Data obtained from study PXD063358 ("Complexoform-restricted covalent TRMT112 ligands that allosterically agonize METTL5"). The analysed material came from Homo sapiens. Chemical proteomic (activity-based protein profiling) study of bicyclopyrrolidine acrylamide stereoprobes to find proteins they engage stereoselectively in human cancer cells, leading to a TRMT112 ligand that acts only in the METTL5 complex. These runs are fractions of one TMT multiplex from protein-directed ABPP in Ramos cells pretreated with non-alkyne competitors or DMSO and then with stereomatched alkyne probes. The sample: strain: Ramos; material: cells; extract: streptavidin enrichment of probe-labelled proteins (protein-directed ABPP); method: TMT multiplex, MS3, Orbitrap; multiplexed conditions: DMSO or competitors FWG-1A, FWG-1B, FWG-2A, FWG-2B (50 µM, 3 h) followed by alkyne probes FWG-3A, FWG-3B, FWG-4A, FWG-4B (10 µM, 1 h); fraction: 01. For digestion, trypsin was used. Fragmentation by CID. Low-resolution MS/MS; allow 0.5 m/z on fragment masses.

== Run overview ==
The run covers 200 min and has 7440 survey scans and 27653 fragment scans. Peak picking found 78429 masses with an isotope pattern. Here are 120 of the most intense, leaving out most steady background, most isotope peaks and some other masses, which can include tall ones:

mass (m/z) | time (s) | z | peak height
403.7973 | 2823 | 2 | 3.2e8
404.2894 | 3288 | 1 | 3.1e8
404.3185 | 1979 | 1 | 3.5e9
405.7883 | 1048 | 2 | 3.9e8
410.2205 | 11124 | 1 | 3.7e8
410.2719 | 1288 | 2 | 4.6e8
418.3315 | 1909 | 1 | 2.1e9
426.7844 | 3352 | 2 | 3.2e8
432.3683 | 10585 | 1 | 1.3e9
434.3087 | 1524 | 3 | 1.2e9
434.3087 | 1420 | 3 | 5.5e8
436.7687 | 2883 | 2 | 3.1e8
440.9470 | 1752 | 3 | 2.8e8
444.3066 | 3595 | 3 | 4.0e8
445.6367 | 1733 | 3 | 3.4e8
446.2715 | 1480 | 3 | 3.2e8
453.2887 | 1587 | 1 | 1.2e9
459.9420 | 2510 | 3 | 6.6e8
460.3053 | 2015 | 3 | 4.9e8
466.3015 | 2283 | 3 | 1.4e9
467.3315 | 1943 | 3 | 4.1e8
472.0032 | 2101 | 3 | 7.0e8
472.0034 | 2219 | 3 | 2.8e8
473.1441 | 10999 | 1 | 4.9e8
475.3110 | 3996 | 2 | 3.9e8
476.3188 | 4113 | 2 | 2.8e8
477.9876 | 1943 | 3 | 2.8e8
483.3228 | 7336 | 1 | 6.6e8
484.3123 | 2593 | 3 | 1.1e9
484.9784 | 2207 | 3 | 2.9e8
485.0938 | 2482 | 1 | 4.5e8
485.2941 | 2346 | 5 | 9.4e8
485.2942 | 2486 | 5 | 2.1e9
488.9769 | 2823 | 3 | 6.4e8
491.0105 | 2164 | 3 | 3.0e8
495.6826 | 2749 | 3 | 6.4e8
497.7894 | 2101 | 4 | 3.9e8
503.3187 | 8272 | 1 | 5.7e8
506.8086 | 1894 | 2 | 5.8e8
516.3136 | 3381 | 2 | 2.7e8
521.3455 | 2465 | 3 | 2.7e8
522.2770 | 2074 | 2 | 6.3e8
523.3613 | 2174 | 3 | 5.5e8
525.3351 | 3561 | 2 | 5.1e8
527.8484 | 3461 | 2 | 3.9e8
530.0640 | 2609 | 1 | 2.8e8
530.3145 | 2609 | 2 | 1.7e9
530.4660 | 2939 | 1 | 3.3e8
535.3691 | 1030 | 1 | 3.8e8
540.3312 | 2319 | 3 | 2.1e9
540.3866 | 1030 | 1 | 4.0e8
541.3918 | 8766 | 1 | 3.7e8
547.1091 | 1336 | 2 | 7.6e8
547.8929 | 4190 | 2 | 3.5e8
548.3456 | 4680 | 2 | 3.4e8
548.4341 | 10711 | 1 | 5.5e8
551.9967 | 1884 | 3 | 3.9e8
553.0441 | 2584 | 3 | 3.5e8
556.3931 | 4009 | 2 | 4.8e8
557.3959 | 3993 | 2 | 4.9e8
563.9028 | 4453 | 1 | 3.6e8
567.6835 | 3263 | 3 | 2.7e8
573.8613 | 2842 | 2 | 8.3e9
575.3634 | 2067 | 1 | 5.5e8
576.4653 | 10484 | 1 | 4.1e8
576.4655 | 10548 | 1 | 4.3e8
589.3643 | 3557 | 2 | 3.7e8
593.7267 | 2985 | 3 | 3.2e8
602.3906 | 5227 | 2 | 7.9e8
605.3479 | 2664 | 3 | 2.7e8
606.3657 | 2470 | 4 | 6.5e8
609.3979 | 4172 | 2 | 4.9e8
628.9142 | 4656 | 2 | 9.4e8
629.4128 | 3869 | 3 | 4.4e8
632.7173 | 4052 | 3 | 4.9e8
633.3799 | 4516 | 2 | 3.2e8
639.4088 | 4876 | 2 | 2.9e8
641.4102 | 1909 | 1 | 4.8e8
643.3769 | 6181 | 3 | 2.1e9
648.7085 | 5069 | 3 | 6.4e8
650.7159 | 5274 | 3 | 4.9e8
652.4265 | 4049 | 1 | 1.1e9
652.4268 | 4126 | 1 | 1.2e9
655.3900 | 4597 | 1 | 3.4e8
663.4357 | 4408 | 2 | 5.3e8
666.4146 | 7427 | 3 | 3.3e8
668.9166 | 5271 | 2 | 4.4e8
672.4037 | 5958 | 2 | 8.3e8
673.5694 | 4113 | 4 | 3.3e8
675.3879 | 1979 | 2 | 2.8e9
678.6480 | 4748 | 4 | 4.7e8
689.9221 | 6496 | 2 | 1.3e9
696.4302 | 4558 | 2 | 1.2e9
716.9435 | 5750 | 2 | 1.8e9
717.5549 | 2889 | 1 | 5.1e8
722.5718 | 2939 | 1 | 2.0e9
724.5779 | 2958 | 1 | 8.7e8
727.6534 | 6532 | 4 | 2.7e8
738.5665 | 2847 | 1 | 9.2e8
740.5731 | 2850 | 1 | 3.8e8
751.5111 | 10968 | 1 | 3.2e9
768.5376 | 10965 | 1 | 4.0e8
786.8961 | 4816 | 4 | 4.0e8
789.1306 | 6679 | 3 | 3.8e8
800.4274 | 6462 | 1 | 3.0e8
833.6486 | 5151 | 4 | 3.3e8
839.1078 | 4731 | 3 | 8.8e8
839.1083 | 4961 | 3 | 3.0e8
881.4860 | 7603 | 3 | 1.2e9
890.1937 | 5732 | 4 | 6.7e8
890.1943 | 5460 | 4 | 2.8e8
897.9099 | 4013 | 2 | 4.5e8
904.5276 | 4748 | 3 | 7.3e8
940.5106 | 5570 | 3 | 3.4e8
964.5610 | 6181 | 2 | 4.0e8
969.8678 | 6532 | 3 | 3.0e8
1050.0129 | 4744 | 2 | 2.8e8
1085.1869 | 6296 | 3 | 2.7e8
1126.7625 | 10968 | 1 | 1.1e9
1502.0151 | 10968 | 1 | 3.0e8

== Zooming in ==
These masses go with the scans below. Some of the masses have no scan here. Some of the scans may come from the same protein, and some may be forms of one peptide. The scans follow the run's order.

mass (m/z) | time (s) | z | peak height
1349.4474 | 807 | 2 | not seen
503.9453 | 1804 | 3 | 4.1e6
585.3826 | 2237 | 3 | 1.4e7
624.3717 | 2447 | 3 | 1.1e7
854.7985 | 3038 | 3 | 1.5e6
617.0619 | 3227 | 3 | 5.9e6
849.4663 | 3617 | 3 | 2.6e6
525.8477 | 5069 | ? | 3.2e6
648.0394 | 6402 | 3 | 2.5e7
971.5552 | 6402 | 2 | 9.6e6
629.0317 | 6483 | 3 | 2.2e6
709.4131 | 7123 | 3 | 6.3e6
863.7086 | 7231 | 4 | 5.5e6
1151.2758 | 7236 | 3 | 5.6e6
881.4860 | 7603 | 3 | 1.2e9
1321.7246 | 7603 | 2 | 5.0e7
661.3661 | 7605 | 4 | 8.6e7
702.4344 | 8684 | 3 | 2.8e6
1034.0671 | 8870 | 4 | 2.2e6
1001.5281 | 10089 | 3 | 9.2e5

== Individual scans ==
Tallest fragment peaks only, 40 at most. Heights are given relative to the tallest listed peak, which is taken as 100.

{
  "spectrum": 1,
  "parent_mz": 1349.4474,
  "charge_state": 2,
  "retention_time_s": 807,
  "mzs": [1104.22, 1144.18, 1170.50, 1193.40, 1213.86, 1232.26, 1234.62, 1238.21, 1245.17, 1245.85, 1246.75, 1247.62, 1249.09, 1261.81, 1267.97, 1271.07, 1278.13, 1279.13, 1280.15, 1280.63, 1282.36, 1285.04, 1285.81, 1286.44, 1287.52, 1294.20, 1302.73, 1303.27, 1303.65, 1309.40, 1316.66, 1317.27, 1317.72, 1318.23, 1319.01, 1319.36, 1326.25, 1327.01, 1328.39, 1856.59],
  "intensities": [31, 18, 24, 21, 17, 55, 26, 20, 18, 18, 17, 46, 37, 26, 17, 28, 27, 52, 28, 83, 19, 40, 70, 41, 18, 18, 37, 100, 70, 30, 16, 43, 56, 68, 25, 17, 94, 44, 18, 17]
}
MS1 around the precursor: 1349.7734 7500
Identified fragments: none made
Best candidate: none found

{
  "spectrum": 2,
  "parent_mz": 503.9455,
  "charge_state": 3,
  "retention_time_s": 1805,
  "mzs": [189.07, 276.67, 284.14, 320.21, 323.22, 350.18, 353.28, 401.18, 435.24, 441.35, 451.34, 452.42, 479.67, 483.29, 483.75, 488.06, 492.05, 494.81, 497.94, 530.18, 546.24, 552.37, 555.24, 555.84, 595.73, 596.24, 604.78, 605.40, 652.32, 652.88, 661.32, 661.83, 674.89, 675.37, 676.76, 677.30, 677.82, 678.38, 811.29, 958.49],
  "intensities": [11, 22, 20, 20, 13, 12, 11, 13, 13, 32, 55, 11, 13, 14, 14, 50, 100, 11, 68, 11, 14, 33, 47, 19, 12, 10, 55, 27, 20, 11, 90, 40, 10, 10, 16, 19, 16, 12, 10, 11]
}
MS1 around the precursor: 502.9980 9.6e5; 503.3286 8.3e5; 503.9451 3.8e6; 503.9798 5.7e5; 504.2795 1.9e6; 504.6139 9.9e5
Identified fragments: {"y1 +K[TMTpro]": 451.34, "y2 +T": 552.37, "y2(2+)": 276.67, "y3(2+) +F": 350.18, "y7(2+)": 555.24, "y8(2+) +V": 604.78, "y9(2+) +L": 661.32, "y9(3+)": 441.35, "b2 +ST": 189.07, "b4 +LV": 401.18, "b8": 811.29, "b9 +F": 958.49, "b9(2+)": 479.67, "b10(2+) +T": 530.18, "b3-H2O": 284.14, "prec-H2O(3+)": 497.94, "y1+i": 452.42}
Best candidate: STLVGHDTFTK[TMTpro], 0.99
Source protein: Streptavidin (P22629, Streptomyces avidinii), a common contaminant

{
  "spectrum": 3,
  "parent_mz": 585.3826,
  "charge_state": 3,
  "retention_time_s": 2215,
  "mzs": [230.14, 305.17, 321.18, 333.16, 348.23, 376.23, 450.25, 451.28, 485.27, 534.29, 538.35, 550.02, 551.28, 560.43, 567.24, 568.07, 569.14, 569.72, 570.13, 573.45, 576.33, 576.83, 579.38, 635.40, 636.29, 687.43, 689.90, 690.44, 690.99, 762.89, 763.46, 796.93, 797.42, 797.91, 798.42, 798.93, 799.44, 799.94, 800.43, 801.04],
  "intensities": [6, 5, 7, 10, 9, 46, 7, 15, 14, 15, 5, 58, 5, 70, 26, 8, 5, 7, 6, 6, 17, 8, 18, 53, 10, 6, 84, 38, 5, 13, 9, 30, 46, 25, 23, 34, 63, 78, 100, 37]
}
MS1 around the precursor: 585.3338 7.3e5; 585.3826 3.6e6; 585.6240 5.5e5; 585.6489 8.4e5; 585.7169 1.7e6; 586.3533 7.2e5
Identified fragments: {"y1 +K[TMTpro]": 451.28, "y2 +S": 538.35, "y3 +P": 635.40, "y4(2+) +K[TMTpro]": 534.29, "y7(2+) +PLT": 689.90, "b1 +[TMTpro]-A": 376.23, "b4 +PLT": 687.43, "b5(2+) +K[TMTpro]": 560.43, "b5-H2O(2+)": 551.28, "a1": 348.23, "prec-H2O(3+)": 579.38, "y3+i": 636.29}
Best candidate: [TMTpro]-APLTK[TMTpro]PSK[TMTpro], 0.98
Source protein: Cell cycle exit and neuronal differentiation protein 1 (CEND1, Q8N111)

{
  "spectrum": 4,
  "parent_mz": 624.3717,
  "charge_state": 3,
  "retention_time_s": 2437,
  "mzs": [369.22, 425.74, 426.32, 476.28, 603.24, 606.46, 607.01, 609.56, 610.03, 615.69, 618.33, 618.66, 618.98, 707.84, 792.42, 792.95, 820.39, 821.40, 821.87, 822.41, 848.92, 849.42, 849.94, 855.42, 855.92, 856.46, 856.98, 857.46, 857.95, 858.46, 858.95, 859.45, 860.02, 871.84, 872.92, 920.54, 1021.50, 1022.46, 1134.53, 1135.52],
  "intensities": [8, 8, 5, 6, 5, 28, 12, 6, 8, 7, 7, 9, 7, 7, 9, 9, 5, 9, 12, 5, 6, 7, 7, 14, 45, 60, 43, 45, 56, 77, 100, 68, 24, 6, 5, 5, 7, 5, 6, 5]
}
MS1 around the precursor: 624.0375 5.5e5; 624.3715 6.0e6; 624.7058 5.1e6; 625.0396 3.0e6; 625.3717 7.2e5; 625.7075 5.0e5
Identified fragments: {"y8": 920.54, "y9 +T": 1021.50, "y10 +I": 1134.53, "b1(2+) +[TMTpro]-K[TMTpro]": 369.22, "b2(2+) +I": 425.74, "b3(2+) +T": 476.28, "b9(2+)": 792.42, "b10(2+) +L": 848.92, "prec-H2O(3+)": 618.66, "y9+i": 1022.46}
Best candidate: [TMTpro]-K[TMTpro]ITSNC[Carbamidomethyl]TIGLR, 0.90
Source protein: Ubiquitin carboxyl-terminal hydrolase 22 (USP22, Q9UPT9)

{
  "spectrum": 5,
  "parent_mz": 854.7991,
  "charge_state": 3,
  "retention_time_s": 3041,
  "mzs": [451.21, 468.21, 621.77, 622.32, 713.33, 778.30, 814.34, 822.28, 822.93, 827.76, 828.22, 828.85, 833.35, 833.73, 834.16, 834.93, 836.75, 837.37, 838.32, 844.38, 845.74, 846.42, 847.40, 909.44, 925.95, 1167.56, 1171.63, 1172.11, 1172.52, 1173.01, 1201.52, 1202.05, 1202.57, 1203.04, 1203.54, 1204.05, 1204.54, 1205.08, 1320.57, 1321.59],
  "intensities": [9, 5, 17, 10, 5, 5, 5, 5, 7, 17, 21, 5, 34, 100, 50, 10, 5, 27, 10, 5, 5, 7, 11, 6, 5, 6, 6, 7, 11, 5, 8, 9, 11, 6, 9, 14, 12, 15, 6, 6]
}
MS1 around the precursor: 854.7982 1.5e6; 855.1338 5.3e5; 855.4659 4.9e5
Identified fragments: {"y1 +K[TMTpro]": 451.21, "y8": 1320.57, "b1 +[TMTpro]-Y": 468.21, "b4 +ASS": 713.33, "b6(2+) +PK[TMTpro]": 621.77, "b10(2+)": 828.22, "b11(2+) +Y": 909.44}
Best candidate: [TMTpro]-YASSPK[TMTpro]PNNSYM[Oxidation]FK[TMTpro], 0.90
Source protein: Glucocorticoid-induced transcript 1 protein (GLCCI1, Q86VQ1)

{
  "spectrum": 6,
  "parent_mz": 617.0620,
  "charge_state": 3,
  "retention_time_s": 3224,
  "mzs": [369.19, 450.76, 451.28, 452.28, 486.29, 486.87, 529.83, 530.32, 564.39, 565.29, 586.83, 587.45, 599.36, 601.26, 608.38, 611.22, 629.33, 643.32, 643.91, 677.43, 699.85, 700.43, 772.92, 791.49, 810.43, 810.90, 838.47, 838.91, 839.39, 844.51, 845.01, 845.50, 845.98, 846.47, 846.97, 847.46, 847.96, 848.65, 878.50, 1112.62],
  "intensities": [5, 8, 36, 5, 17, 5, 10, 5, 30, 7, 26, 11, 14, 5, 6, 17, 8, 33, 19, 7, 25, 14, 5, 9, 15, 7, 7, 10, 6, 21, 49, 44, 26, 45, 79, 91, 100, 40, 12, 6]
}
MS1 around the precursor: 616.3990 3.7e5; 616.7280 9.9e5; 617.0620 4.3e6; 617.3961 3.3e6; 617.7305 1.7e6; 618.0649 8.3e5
Identified fragments: {"y1 +K[TMTpro]": 451.28, "y2 +L": 564.39, "y3 +L": 677.43, "y4 +N": 791.49, "y5 +S": 878.50, "y7 +YA": 1112.62, "b1(2+) +[TMTpro]-K[TMTpro]": 369.19, "b2(2+) +Y": 450.76, "b3(2+) +A": 486.29, "b4(2+) +S": 529.83, "b5(2+) +N": 586.83, "b6(2+) +L": 643.32, "b7(2+) +L": 699.85, "prec-H2O(3+)": 611.22, "y1+i": 452.28, "y2+i": 565.29}
Best candidate: [TMTpro]-K[TMTpro]YASNLLK[TMTpro], 0.99
Source protein: Segment polarity protein dishevelled homolog DVL-3 (DVL3, Q92997)

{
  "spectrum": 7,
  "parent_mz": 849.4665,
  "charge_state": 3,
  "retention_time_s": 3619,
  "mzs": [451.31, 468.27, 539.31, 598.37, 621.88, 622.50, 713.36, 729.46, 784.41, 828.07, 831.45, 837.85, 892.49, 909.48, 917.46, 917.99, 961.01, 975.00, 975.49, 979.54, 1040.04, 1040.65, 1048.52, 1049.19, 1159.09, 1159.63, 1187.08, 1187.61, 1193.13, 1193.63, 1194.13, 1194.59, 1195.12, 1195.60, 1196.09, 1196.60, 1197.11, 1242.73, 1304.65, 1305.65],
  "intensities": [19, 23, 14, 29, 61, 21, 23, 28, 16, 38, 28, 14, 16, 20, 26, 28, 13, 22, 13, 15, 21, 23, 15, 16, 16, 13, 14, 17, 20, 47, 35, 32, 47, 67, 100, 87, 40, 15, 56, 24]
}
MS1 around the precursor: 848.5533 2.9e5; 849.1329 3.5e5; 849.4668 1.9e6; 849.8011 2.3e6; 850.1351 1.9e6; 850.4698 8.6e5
Compared with scan 5, the neutral mass is about 16.00 Da lighter. The peaks in common include that scan's b1, b4, b6(2+), b10(2+), b11(2+) and y1. Shifted by that mass: scan 5's y8 to 1304.65.
Identified fragments: {"y1 +K[TMTpro]": 451.31, "y2 +F": 598.37, "y3 +M": 729.46, "y4 +Y": 892.49, "y5 +S": 979.54, "y8 +PNN": 1304.65, "y10(2+) +PK[TMTpro]": 917.99, "y11(2+) +S": 961.01, "b1 +[TMTpro]-Y": 468.27, "b2 +A": 539.31, "b4 +SS": 713.36, "b6 +PK[TMTpro]": 1242.73, "b6(2+)": 621.88, "b9(2+) +PNN": 784.41, "b10(2+) +S": 828.07, "b11(2+) +Y": 909.48, "b12(2+) +M": 975.00, "b13(2+) +F": 1048.52, "y8+i": 1305.65}
Best candidate: [TMTpro]-YASSPK[TMTpro]PNNSYMFK[TMTpro], 0.99
Source protein: Glucocorticoid-induced transcript 1 protein (GLCCI1, Q86VQ1)

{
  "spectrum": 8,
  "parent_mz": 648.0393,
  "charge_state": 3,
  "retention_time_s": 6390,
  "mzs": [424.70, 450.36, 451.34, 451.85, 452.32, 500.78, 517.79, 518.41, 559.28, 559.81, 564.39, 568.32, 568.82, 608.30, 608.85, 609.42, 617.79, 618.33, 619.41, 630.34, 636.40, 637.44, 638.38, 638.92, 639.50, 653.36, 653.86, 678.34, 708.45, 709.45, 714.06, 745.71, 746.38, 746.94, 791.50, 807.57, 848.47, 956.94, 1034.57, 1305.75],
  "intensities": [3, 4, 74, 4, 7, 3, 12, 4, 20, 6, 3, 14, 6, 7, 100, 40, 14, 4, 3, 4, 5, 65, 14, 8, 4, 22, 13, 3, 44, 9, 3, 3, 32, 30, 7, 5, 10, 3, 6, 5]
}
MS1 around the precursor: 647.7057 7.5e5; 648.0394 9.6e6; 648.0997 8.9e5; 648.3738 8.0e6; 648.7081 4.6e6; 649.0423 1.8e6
Identified fragments: {"y1 +K[TMTpro]": 451.34, "y2 +W": 637.44, "y3 +A": 708.45, "y4 +V": 807.57, "b5": 678.34, "b6 +L": 791.50, "b7 +G": 848.47, "b7(2+)": 424.70, "b8 +W": 1034.57, "b8(2+)": 517.79, "b9(2+) +T": 568.32, "b10(2+) +V": 617.79, "b11 +A": 1305.75, "b11(2+)": 653.36, "b12(2+) +W": 746.38, "b9-H2O(2+)": 559.28, "b10-H2O(2+)": 608.85, "y2+i": 638.38, "y3+i": 709.45}
Best candidate: [TMTpro]-GSGTALGWTVAWK[TMTpro], 0.99
Source protein: Streptavidin (P22629, Streptomyces avidinii), a common contaminant

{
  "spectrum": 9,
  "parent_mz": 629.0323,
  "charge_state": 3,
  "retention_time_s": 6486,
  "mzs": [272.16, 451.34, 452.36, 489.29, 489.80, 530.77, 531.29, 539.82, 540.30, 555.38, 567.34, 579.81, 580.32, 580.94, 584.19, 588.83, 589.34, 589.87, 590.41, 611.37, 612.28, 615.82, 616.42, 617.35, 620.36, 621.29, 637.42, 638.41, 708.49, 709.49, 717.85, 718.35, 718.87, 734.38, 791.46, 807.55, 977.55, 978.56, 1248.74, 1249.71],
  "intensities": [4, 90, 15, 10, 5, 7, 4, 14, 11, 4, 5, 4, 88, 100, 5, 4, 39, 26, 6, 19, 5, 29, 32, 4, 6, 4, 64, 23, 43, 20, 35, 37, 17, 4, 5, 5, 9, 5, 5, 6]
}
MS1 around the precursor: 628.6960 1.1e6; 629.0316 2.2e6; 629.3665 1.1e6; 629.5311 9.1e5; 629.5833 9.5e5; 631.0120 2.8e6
Against scan 8, the neutral mass is about 57.02 Da lighter. Shared peaks include that scan's y1, y2, y3 and y4. Shifted by that mass, divided by the ion's charge: that scan's b6 to 734.38 (b5 here), b7 to 791.46 (b6 here), b8 to 977.55 (b7 here), b8(2+) to 489.29 (b7(2+) here), b9(2+) to 539.82 (b8(2+) here).
Identified fragments: {"y1 +K[TMTpro]": 451.34, "y2 +W": 637.42, "y3 +A": 708.49, "y4 +V": 807.55, "b5": 734.38, "b6 +G": 791.46, "b7 +W": 977.55, "b7(2+)": 489.29, "b8(2+) +T": 539.82, "b9(2+) +V": 589.34, "b10 +A": 1248.74, "b11(2+) +W": 718.35, "y2-NH3": 620.36, "y7-H2O(2+)": 567.34, "b8-H2O(2+)": 530.77, "b9-H2O(2+)": 580.32, "b10-H2O(2+)": 615.82, "y1+i": 452.36, "y2+i": 638.41, "y3+i": 709.49, "b7+i": 978.56}
Best candidate: [TMTpro]-SGTALGWTVAWK[TMTpro], 0.99
Source protein: Streptavidin (P22629, Streptomyces avidinii), a common contaminant

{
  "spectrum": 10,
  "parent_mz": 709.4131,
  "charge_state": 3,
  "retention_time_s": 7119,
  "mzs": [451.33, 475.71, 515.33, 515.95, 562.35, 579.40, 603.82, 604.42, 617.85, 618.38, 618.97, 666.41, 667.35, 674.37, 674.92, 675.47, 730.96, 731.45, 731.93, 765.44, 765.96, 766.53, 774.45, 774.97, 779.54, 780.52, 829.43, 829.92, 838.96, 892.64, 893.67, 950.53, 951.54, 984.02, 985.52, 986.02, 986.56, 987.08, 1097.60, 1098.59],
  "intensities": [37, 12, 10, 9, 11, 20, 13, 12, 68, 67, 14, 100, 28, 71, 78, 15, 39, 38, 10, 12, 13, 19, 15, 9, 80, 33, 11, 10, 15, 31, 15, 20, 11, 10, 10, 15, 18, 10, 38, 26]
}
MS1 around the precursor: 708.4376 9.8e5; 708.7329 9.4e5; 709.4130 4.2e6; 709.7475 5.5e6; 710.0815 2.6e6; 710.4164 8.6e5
Identified fragments: {"y1 +K[TMTpro]": 451.33, "y2 +Q": 579.40, "y3 +S": 666.41, "y4 +I": 779.54, "y5 +L": 892.64, "y6(2+) +H": 515.33, "b6": 950.53, "b6(2+)": 475.71, "b7 +F": 1097.60, "b8(2+) +H": 617.85, "b9(2+) +L": 674.37, "b10(2+) +I": 730.96, "b11(2+) +S": 774.45, "y2-NH3": 562.35, "b11-H2O(2+)": 765.44, "b12-H2O(2+)": 829.43, "y4+i": 780.52, "y5+i": 893.67, "b6+i": 951.54, "b7+i": 1098.59}
Best candidate: [TMTpro]-DQFALAFHLISQK[TMTpro], 0.99
Source protein: Epidermal growth factor receptor substrate 15 (EPS15, P42566)

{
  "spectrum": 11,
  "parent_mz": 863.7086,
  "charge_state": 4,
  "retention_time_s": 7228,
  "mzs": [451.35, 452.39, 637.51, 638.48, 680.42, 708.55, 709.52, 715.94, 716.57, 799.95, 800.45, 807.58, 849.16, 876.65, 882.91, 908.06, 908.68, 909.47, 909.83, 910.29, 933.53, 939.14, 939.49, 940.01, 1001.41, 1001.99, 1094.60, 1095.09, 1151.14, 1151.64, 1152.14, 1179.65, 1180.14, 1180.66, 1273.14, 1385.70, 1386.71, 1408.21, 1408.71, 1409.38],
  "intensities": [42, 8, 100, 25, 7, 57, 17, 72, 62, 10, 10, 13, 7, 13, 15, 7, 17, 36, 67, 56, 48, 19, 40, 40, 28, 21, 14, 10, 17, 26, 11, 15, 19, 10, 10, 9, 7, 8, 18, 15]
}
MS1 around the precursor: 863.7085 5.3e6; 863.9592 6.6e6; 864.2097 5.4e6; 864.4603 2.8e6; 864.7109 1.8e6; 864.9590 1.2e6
Against scan 8, this peptide measures about 1509.71 Da heavier. The peaks in common include scan 8's y1, y2, y3 and y4. Moved by the same mass, divided by the ion's charge: scan 8's b7(2+) to 1179.65 (b21(2+) here), b11(2+) to 1408.71 (b25(2+) here).
Identified fragments: {"y1 +K[TMTpro]": 451.35, "y2 +W": 637.51, "y3 +A": 708.55, "y4 +V": 807.58, "y5 +T": 908.68, "y7 +GW": 1151.64, "b10(2+)": 715.94, "b12(2+) +PA": 799.95, "b14(2+) +TD": 908.06, "b20(2+)": 1151.14, "b21(2+) +G": 1179.65, "b25(2+)": 1408.71, "y6 or b19(2+)": 1094.60, "y1+i": 452.39, "y2+i": 638.48, "y3+i": 709.52}
Best candidate: [TMTpro]-YVLTGRYDSAPATDGSGTALGWTVAWK[TMTpro], 0.99
Source protein: Streptavidin (P22629, Streptomyces avidinii), a common contaminant

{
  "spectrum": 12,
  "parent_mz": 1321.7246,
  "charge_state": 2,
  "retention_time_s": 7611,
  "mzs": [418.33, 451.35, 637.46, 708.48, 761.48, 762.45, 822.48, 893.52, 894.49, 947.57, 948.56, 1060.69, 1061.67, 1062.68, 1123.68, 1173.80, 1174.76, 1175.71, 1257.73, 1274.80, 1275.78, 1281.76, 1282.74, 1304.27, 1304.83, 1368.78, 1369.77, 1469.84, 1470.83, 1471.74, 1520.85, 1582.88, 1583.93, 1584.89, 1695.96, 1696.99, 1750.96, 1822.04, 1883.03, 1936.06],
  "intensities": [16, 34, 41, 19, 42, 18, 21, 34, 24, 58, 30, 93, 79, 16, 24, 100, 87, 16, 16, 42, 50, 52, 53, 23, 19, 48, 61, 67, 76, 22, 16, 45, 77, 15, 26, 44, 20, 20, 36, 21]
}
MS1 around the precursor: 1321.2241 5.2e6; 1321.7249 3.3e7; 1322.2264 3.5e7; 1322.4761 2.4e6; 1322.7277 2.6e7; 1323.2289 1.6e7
Identified fragments: {"y1 +K[TMTpro]": 451.35, "y2 +W": 637.46, "y3 +A": 708.48, "y4 +N": 822.48, "y5 +A": 893.52, "y7 +TE": 1123.68, "y9 +GT": 1281.76, "y10 +S": 1368.78, "y11 +T": 1469.84, "y12 +L": 1582.88, "y13 +L": 1695.96, "b1 +[TMTpro]-I": 418.33, "b4 +NTQ": 761.48, "b5 +W": 947.57, "b6 +L": 1060.69, "b7 +L": 1173.80, "b8 +T": 1274.80, "b8-NH3": 1257.73, "b4+i": 762.45, "y5+i": 894.49, "b5+i": 948.56, "b6+i": 1061.67, "b7+i": 1174.76, "y9+i": 1282.74, "y11+i": 1470.83}
Best candidate: [TMTpro]-INTQWLLTSGTTEANAWK[TMTpro], 0.99
Source protein: Streptavidin (P22629, Streptomyces avidinii), a common contaminant

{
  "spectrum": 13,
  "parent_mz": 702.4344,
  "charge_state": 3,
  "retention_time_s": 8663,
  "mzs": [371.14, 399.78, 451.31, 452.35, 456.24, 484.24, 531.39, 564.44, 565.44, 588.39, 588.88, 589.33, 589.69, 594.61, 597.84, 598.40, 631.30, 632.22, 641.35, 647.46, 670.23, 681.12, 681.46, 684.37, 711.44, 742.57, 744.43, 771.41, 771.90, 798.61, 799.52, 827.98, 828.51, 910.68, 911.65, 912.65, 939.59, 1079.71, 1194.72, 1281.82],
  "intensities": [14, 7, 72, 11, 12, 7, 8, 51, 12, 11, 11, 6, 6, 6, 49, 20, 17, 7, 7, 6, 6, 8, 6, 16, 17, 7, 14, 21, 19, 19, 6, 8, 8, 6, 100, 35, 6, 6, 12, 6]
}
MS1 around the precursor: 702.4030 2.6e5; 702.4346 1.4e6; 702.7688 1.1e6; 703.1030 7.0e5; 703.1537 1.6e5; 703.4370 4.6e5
Identified fragments: {"y1 +K[TMTpro]": 451.31, "y2 +L": 564.44, "y3 +M[Oxidation]": 711.44, "y5 +DL": 939.59, "y8 +PAS": 1194.72, "y8(2+)": 597.84, "b2 +[TMTpro]-LL": 531.39, "b3 +G": 588.39, "b5 +PL": 798.61, "b5(2+)": 399.78, "b6 +L": 911.65, "b6(2+)": 456.24, "b8 +PA": 1079.71, "b10 +SD": 1281.82, "b10(2+)": 641.35, "b12(2+) +LM[Oxidation]": 771.41, "b13(2+) +L": 827.98, "y8-H2O(2+)": 588.88, "y1+i": 452.35, "y2+i": 565.44, "b5+i": 799.52, "b6+i": 912.65}
Best candidate: [TMTpro]-LLGPLLPASDLM[Oxidation]LK[TMTpro], 0.99
Source protein: Glucocorticoid-induced transcript 1 protein (GLCCI1, Q86VQ1)

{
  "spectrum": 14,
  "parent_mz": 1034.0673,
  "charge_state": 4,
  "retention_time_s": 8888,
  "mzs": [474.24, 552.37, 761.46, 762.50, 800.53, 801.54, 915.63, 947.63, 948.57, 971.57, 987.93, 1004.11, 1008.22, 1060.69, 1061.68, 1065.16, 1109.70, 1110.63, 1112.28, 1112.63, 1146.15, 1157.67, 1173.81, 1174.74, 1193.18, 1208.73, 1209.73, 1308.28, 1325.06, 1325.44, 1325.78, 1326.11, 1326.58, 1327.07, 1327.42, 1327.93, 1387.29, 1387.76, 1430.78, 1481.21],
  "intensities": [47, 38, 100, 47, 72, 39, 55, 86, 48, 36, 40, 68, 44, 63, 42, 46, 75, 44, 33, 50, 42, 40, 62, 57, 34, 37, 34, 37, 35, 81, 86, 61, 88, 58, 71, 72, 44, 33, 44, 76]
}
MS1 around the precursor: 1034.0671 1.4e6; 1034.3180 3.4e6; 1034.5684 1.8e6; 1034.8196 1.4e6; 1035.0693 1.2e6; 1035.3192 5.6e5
Against scan 12, the neutral mass is about 1490.81 Da heavier. Recurring here: that scan's b4, b5, b6 and b7.
Identified fragments: {"y2 +TK[TMTpro]": 552.37, "y4 +TF": 800.53, "y5 +D": 915.63, "y7 +GH": 1109.70, "y8 +V": 1208.73, "y22(2+)": 1481.21, "y22(3+)": 987.93, "b4": 761.46, "b5 +W": 947.63, "b6 +L": 1060.69, "b7 +L": 1173.81, "b25(3+)": 1112.28, "b4+i": 762.50, "y4+i": 801.54, "b5+i": 948.57, "b6+i": 1061.68, "y7+i": 1110.63, "b7+i": 1174.74, "y8+i": 1209.73}
Best candidate: [TMTpro]-INTQWLLTSGTTEANAWK[TMTpro]STLVGHDTFTK[TMTpro], 0.90
Source protein: Streptavidin (P22629, Streptomyces avidinii), a common contaminant

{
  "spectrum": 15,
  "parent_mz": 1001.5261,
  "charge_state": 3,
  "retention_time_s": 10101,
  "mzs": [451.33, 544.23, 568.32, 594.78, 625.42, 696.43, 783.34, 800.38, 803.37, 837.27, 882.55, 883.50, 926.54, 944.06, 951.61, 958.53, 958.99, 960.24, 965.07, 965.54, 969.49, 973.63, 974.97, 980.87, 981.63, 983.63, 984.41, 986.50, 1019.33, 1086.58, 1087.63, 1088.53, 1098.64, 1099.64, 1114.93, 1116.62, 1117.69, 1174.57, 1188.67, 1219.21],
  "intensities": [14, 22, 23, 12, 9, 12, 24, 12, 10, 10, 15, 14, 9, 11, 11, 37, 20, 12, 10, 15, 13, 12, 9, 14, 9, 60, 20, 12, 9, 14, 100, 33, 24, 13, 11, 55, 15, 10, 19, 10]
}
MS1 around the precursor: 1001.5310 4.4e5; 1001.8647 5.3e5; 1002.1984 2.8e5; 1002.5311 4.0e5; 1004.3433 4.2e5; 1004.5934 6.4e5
Identified fragments: {"y1 +K[TMTpro]": 451.33, "y3 +SS": 625.42, "y4 +A": 696.43, "y7 +PFM[Oxidation]": 1087.63, "y8 +T": 1188.67, "y8(2+)": 594.78, "y14(2+)": 944.06, "b4": 783.34, "b5 +V": 882.55, "b6 +S": 969.49, "b7 +F": 1116.62, "b14(2+)": 958.53, "b6-H2O": 951.61, "b7-H2O": 1098.64, "y7+i": 1088.53, "b7-H2O+i": 1099.64, "b7+i": 1117.69}
Best candidate: [TMTpro]-ITTYVSFPLELDMTPFM[Oxidation]ASSK[TMTpro], 0.90
Source protein: Ubiquitin carboxyl-terminal hydrolase 22 (USP22, Q9UPT9)

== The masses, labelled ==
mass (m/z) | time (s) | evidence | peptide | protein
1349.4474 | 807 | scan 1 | unknown | -
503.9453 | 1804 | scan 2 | STLVGHDTFTK[TMTpro] | Streptavidin (P22629) of Streptomyces avidinii, a contaminant
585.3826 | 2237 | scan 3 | [TMTpro]-APLTK[TMTpro]PSK[TMTpro] | CEND1
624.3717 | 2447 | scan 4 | [TMTpro]-K[TMTpro]ITSNC[Carbamidomethyl]TIGLR | USP22
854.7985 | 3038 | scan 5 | [TMTpro]-YASSPK[TMTpro]PNNSYM[Oxidation]FK[TMTpro] | GLCCI1
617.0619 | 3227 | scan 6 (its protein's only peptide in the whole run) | [TMTpro]-K[TMTpro]YASNLLK[TMTpro] | DVL3 (rests on one peptide)
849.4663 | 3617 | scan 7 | [TMTpro]-YASSPK[TMTpro]PNNSYMFK[TMTpro] | GLCCI1
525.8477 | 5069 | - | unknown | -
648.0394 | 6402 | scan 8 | [TMTpro]-GSGTALGWTVAWK[TMTpro] | Streptavidin (P22629) of Streptomyces avidinii, a contaminant
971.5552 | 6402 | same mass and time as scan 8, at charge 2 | [TMTpro]-GSGTALGWTVAWK[TMTpro] | Streptavidin (P22629) of Streptomyces avidinii, a contaminant
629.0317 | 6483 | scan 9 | [TMTpro]-SGTALGWTVAWK[TMTpro] | Streptavidin (P22629) of Streptomyces avidinii, a contaminant
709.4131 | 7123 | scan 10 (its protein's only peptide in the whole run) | [TMTpro]-DQFALAFHLISQK[TMTpro] | EPS15 (rests on one peptide)
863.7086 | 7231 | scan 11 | [TMTpro]-YVLTGRYDSAPATDGSGTALGWTVAWK[TMTpro] | Streptavidin (P22629) of Streptomyces avidinii, a contaminant
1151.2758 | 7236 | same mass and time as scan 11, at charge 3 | [TMTpro]-YVLTGRYDSAPATDGSGTALGWTVAWK[TMTpro] | Streptavidin (P22629) of Streptomyces avidinii, a contaminant
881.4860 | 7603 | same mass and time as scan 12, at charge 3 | [TMTpro]-INTQWLLTSGTTEANAWK[TMTpro] | Streptavidin (P22629) of Streptomyces avidinii, a contaminant
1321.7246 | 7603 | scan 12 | [TMTpro]-INTQWLLTSGTTEANAWK[TMTpro] | Streptavidin (P22629) of Streptomyces avidinii, a contaminant
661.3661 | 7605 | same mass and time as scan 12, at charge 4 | [TMTpro]-INTQWLLTSGTTEANAWK[TMTpro] | Streptavidin (P22629) of Streptomyces avidinii, a contaminant
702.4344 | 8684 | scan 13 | [TMTpro]-LLGPLLPASDLM[Oxidation]LK[TMTpro] | GLCCI1
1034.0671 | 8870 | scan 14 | [TMTpro]-INTQWLLTSGTTEANAWK[TMTpro]STLVGHDTFTK[TMTpro] | Streptavidin (P22629) of Streptomyces avidinii, a contaminant
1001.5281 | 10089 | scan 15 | [TMTpro]-ITTYVSFPLELDMTPFM[Oxidation]ASSK[TMTpro] | USP22

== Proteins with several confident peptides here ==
- Scans 2, 8, 9, 11, 12 and 14: 6 peptides of Streptavidin (P22629, Streptomyces avidinii), a common contaminant. These scans cover residues 78-104 and 128-156 of its 183 residues.
- Scans 4 and 15: 2 peptides of Ubiquitin carboxyl-terminal hydrolase 22 (USP22, Q9UPT9). These scans cover residues 166-176 and 422-442 of its 525 residues.
- Scans 5, 7 and 13: 2 peptides of Glucocorticoid-induced transcript 1 protein (GLCCI1, Q86VQ1). These scans cover residues 403-416 and 465-478 of its 547 residues.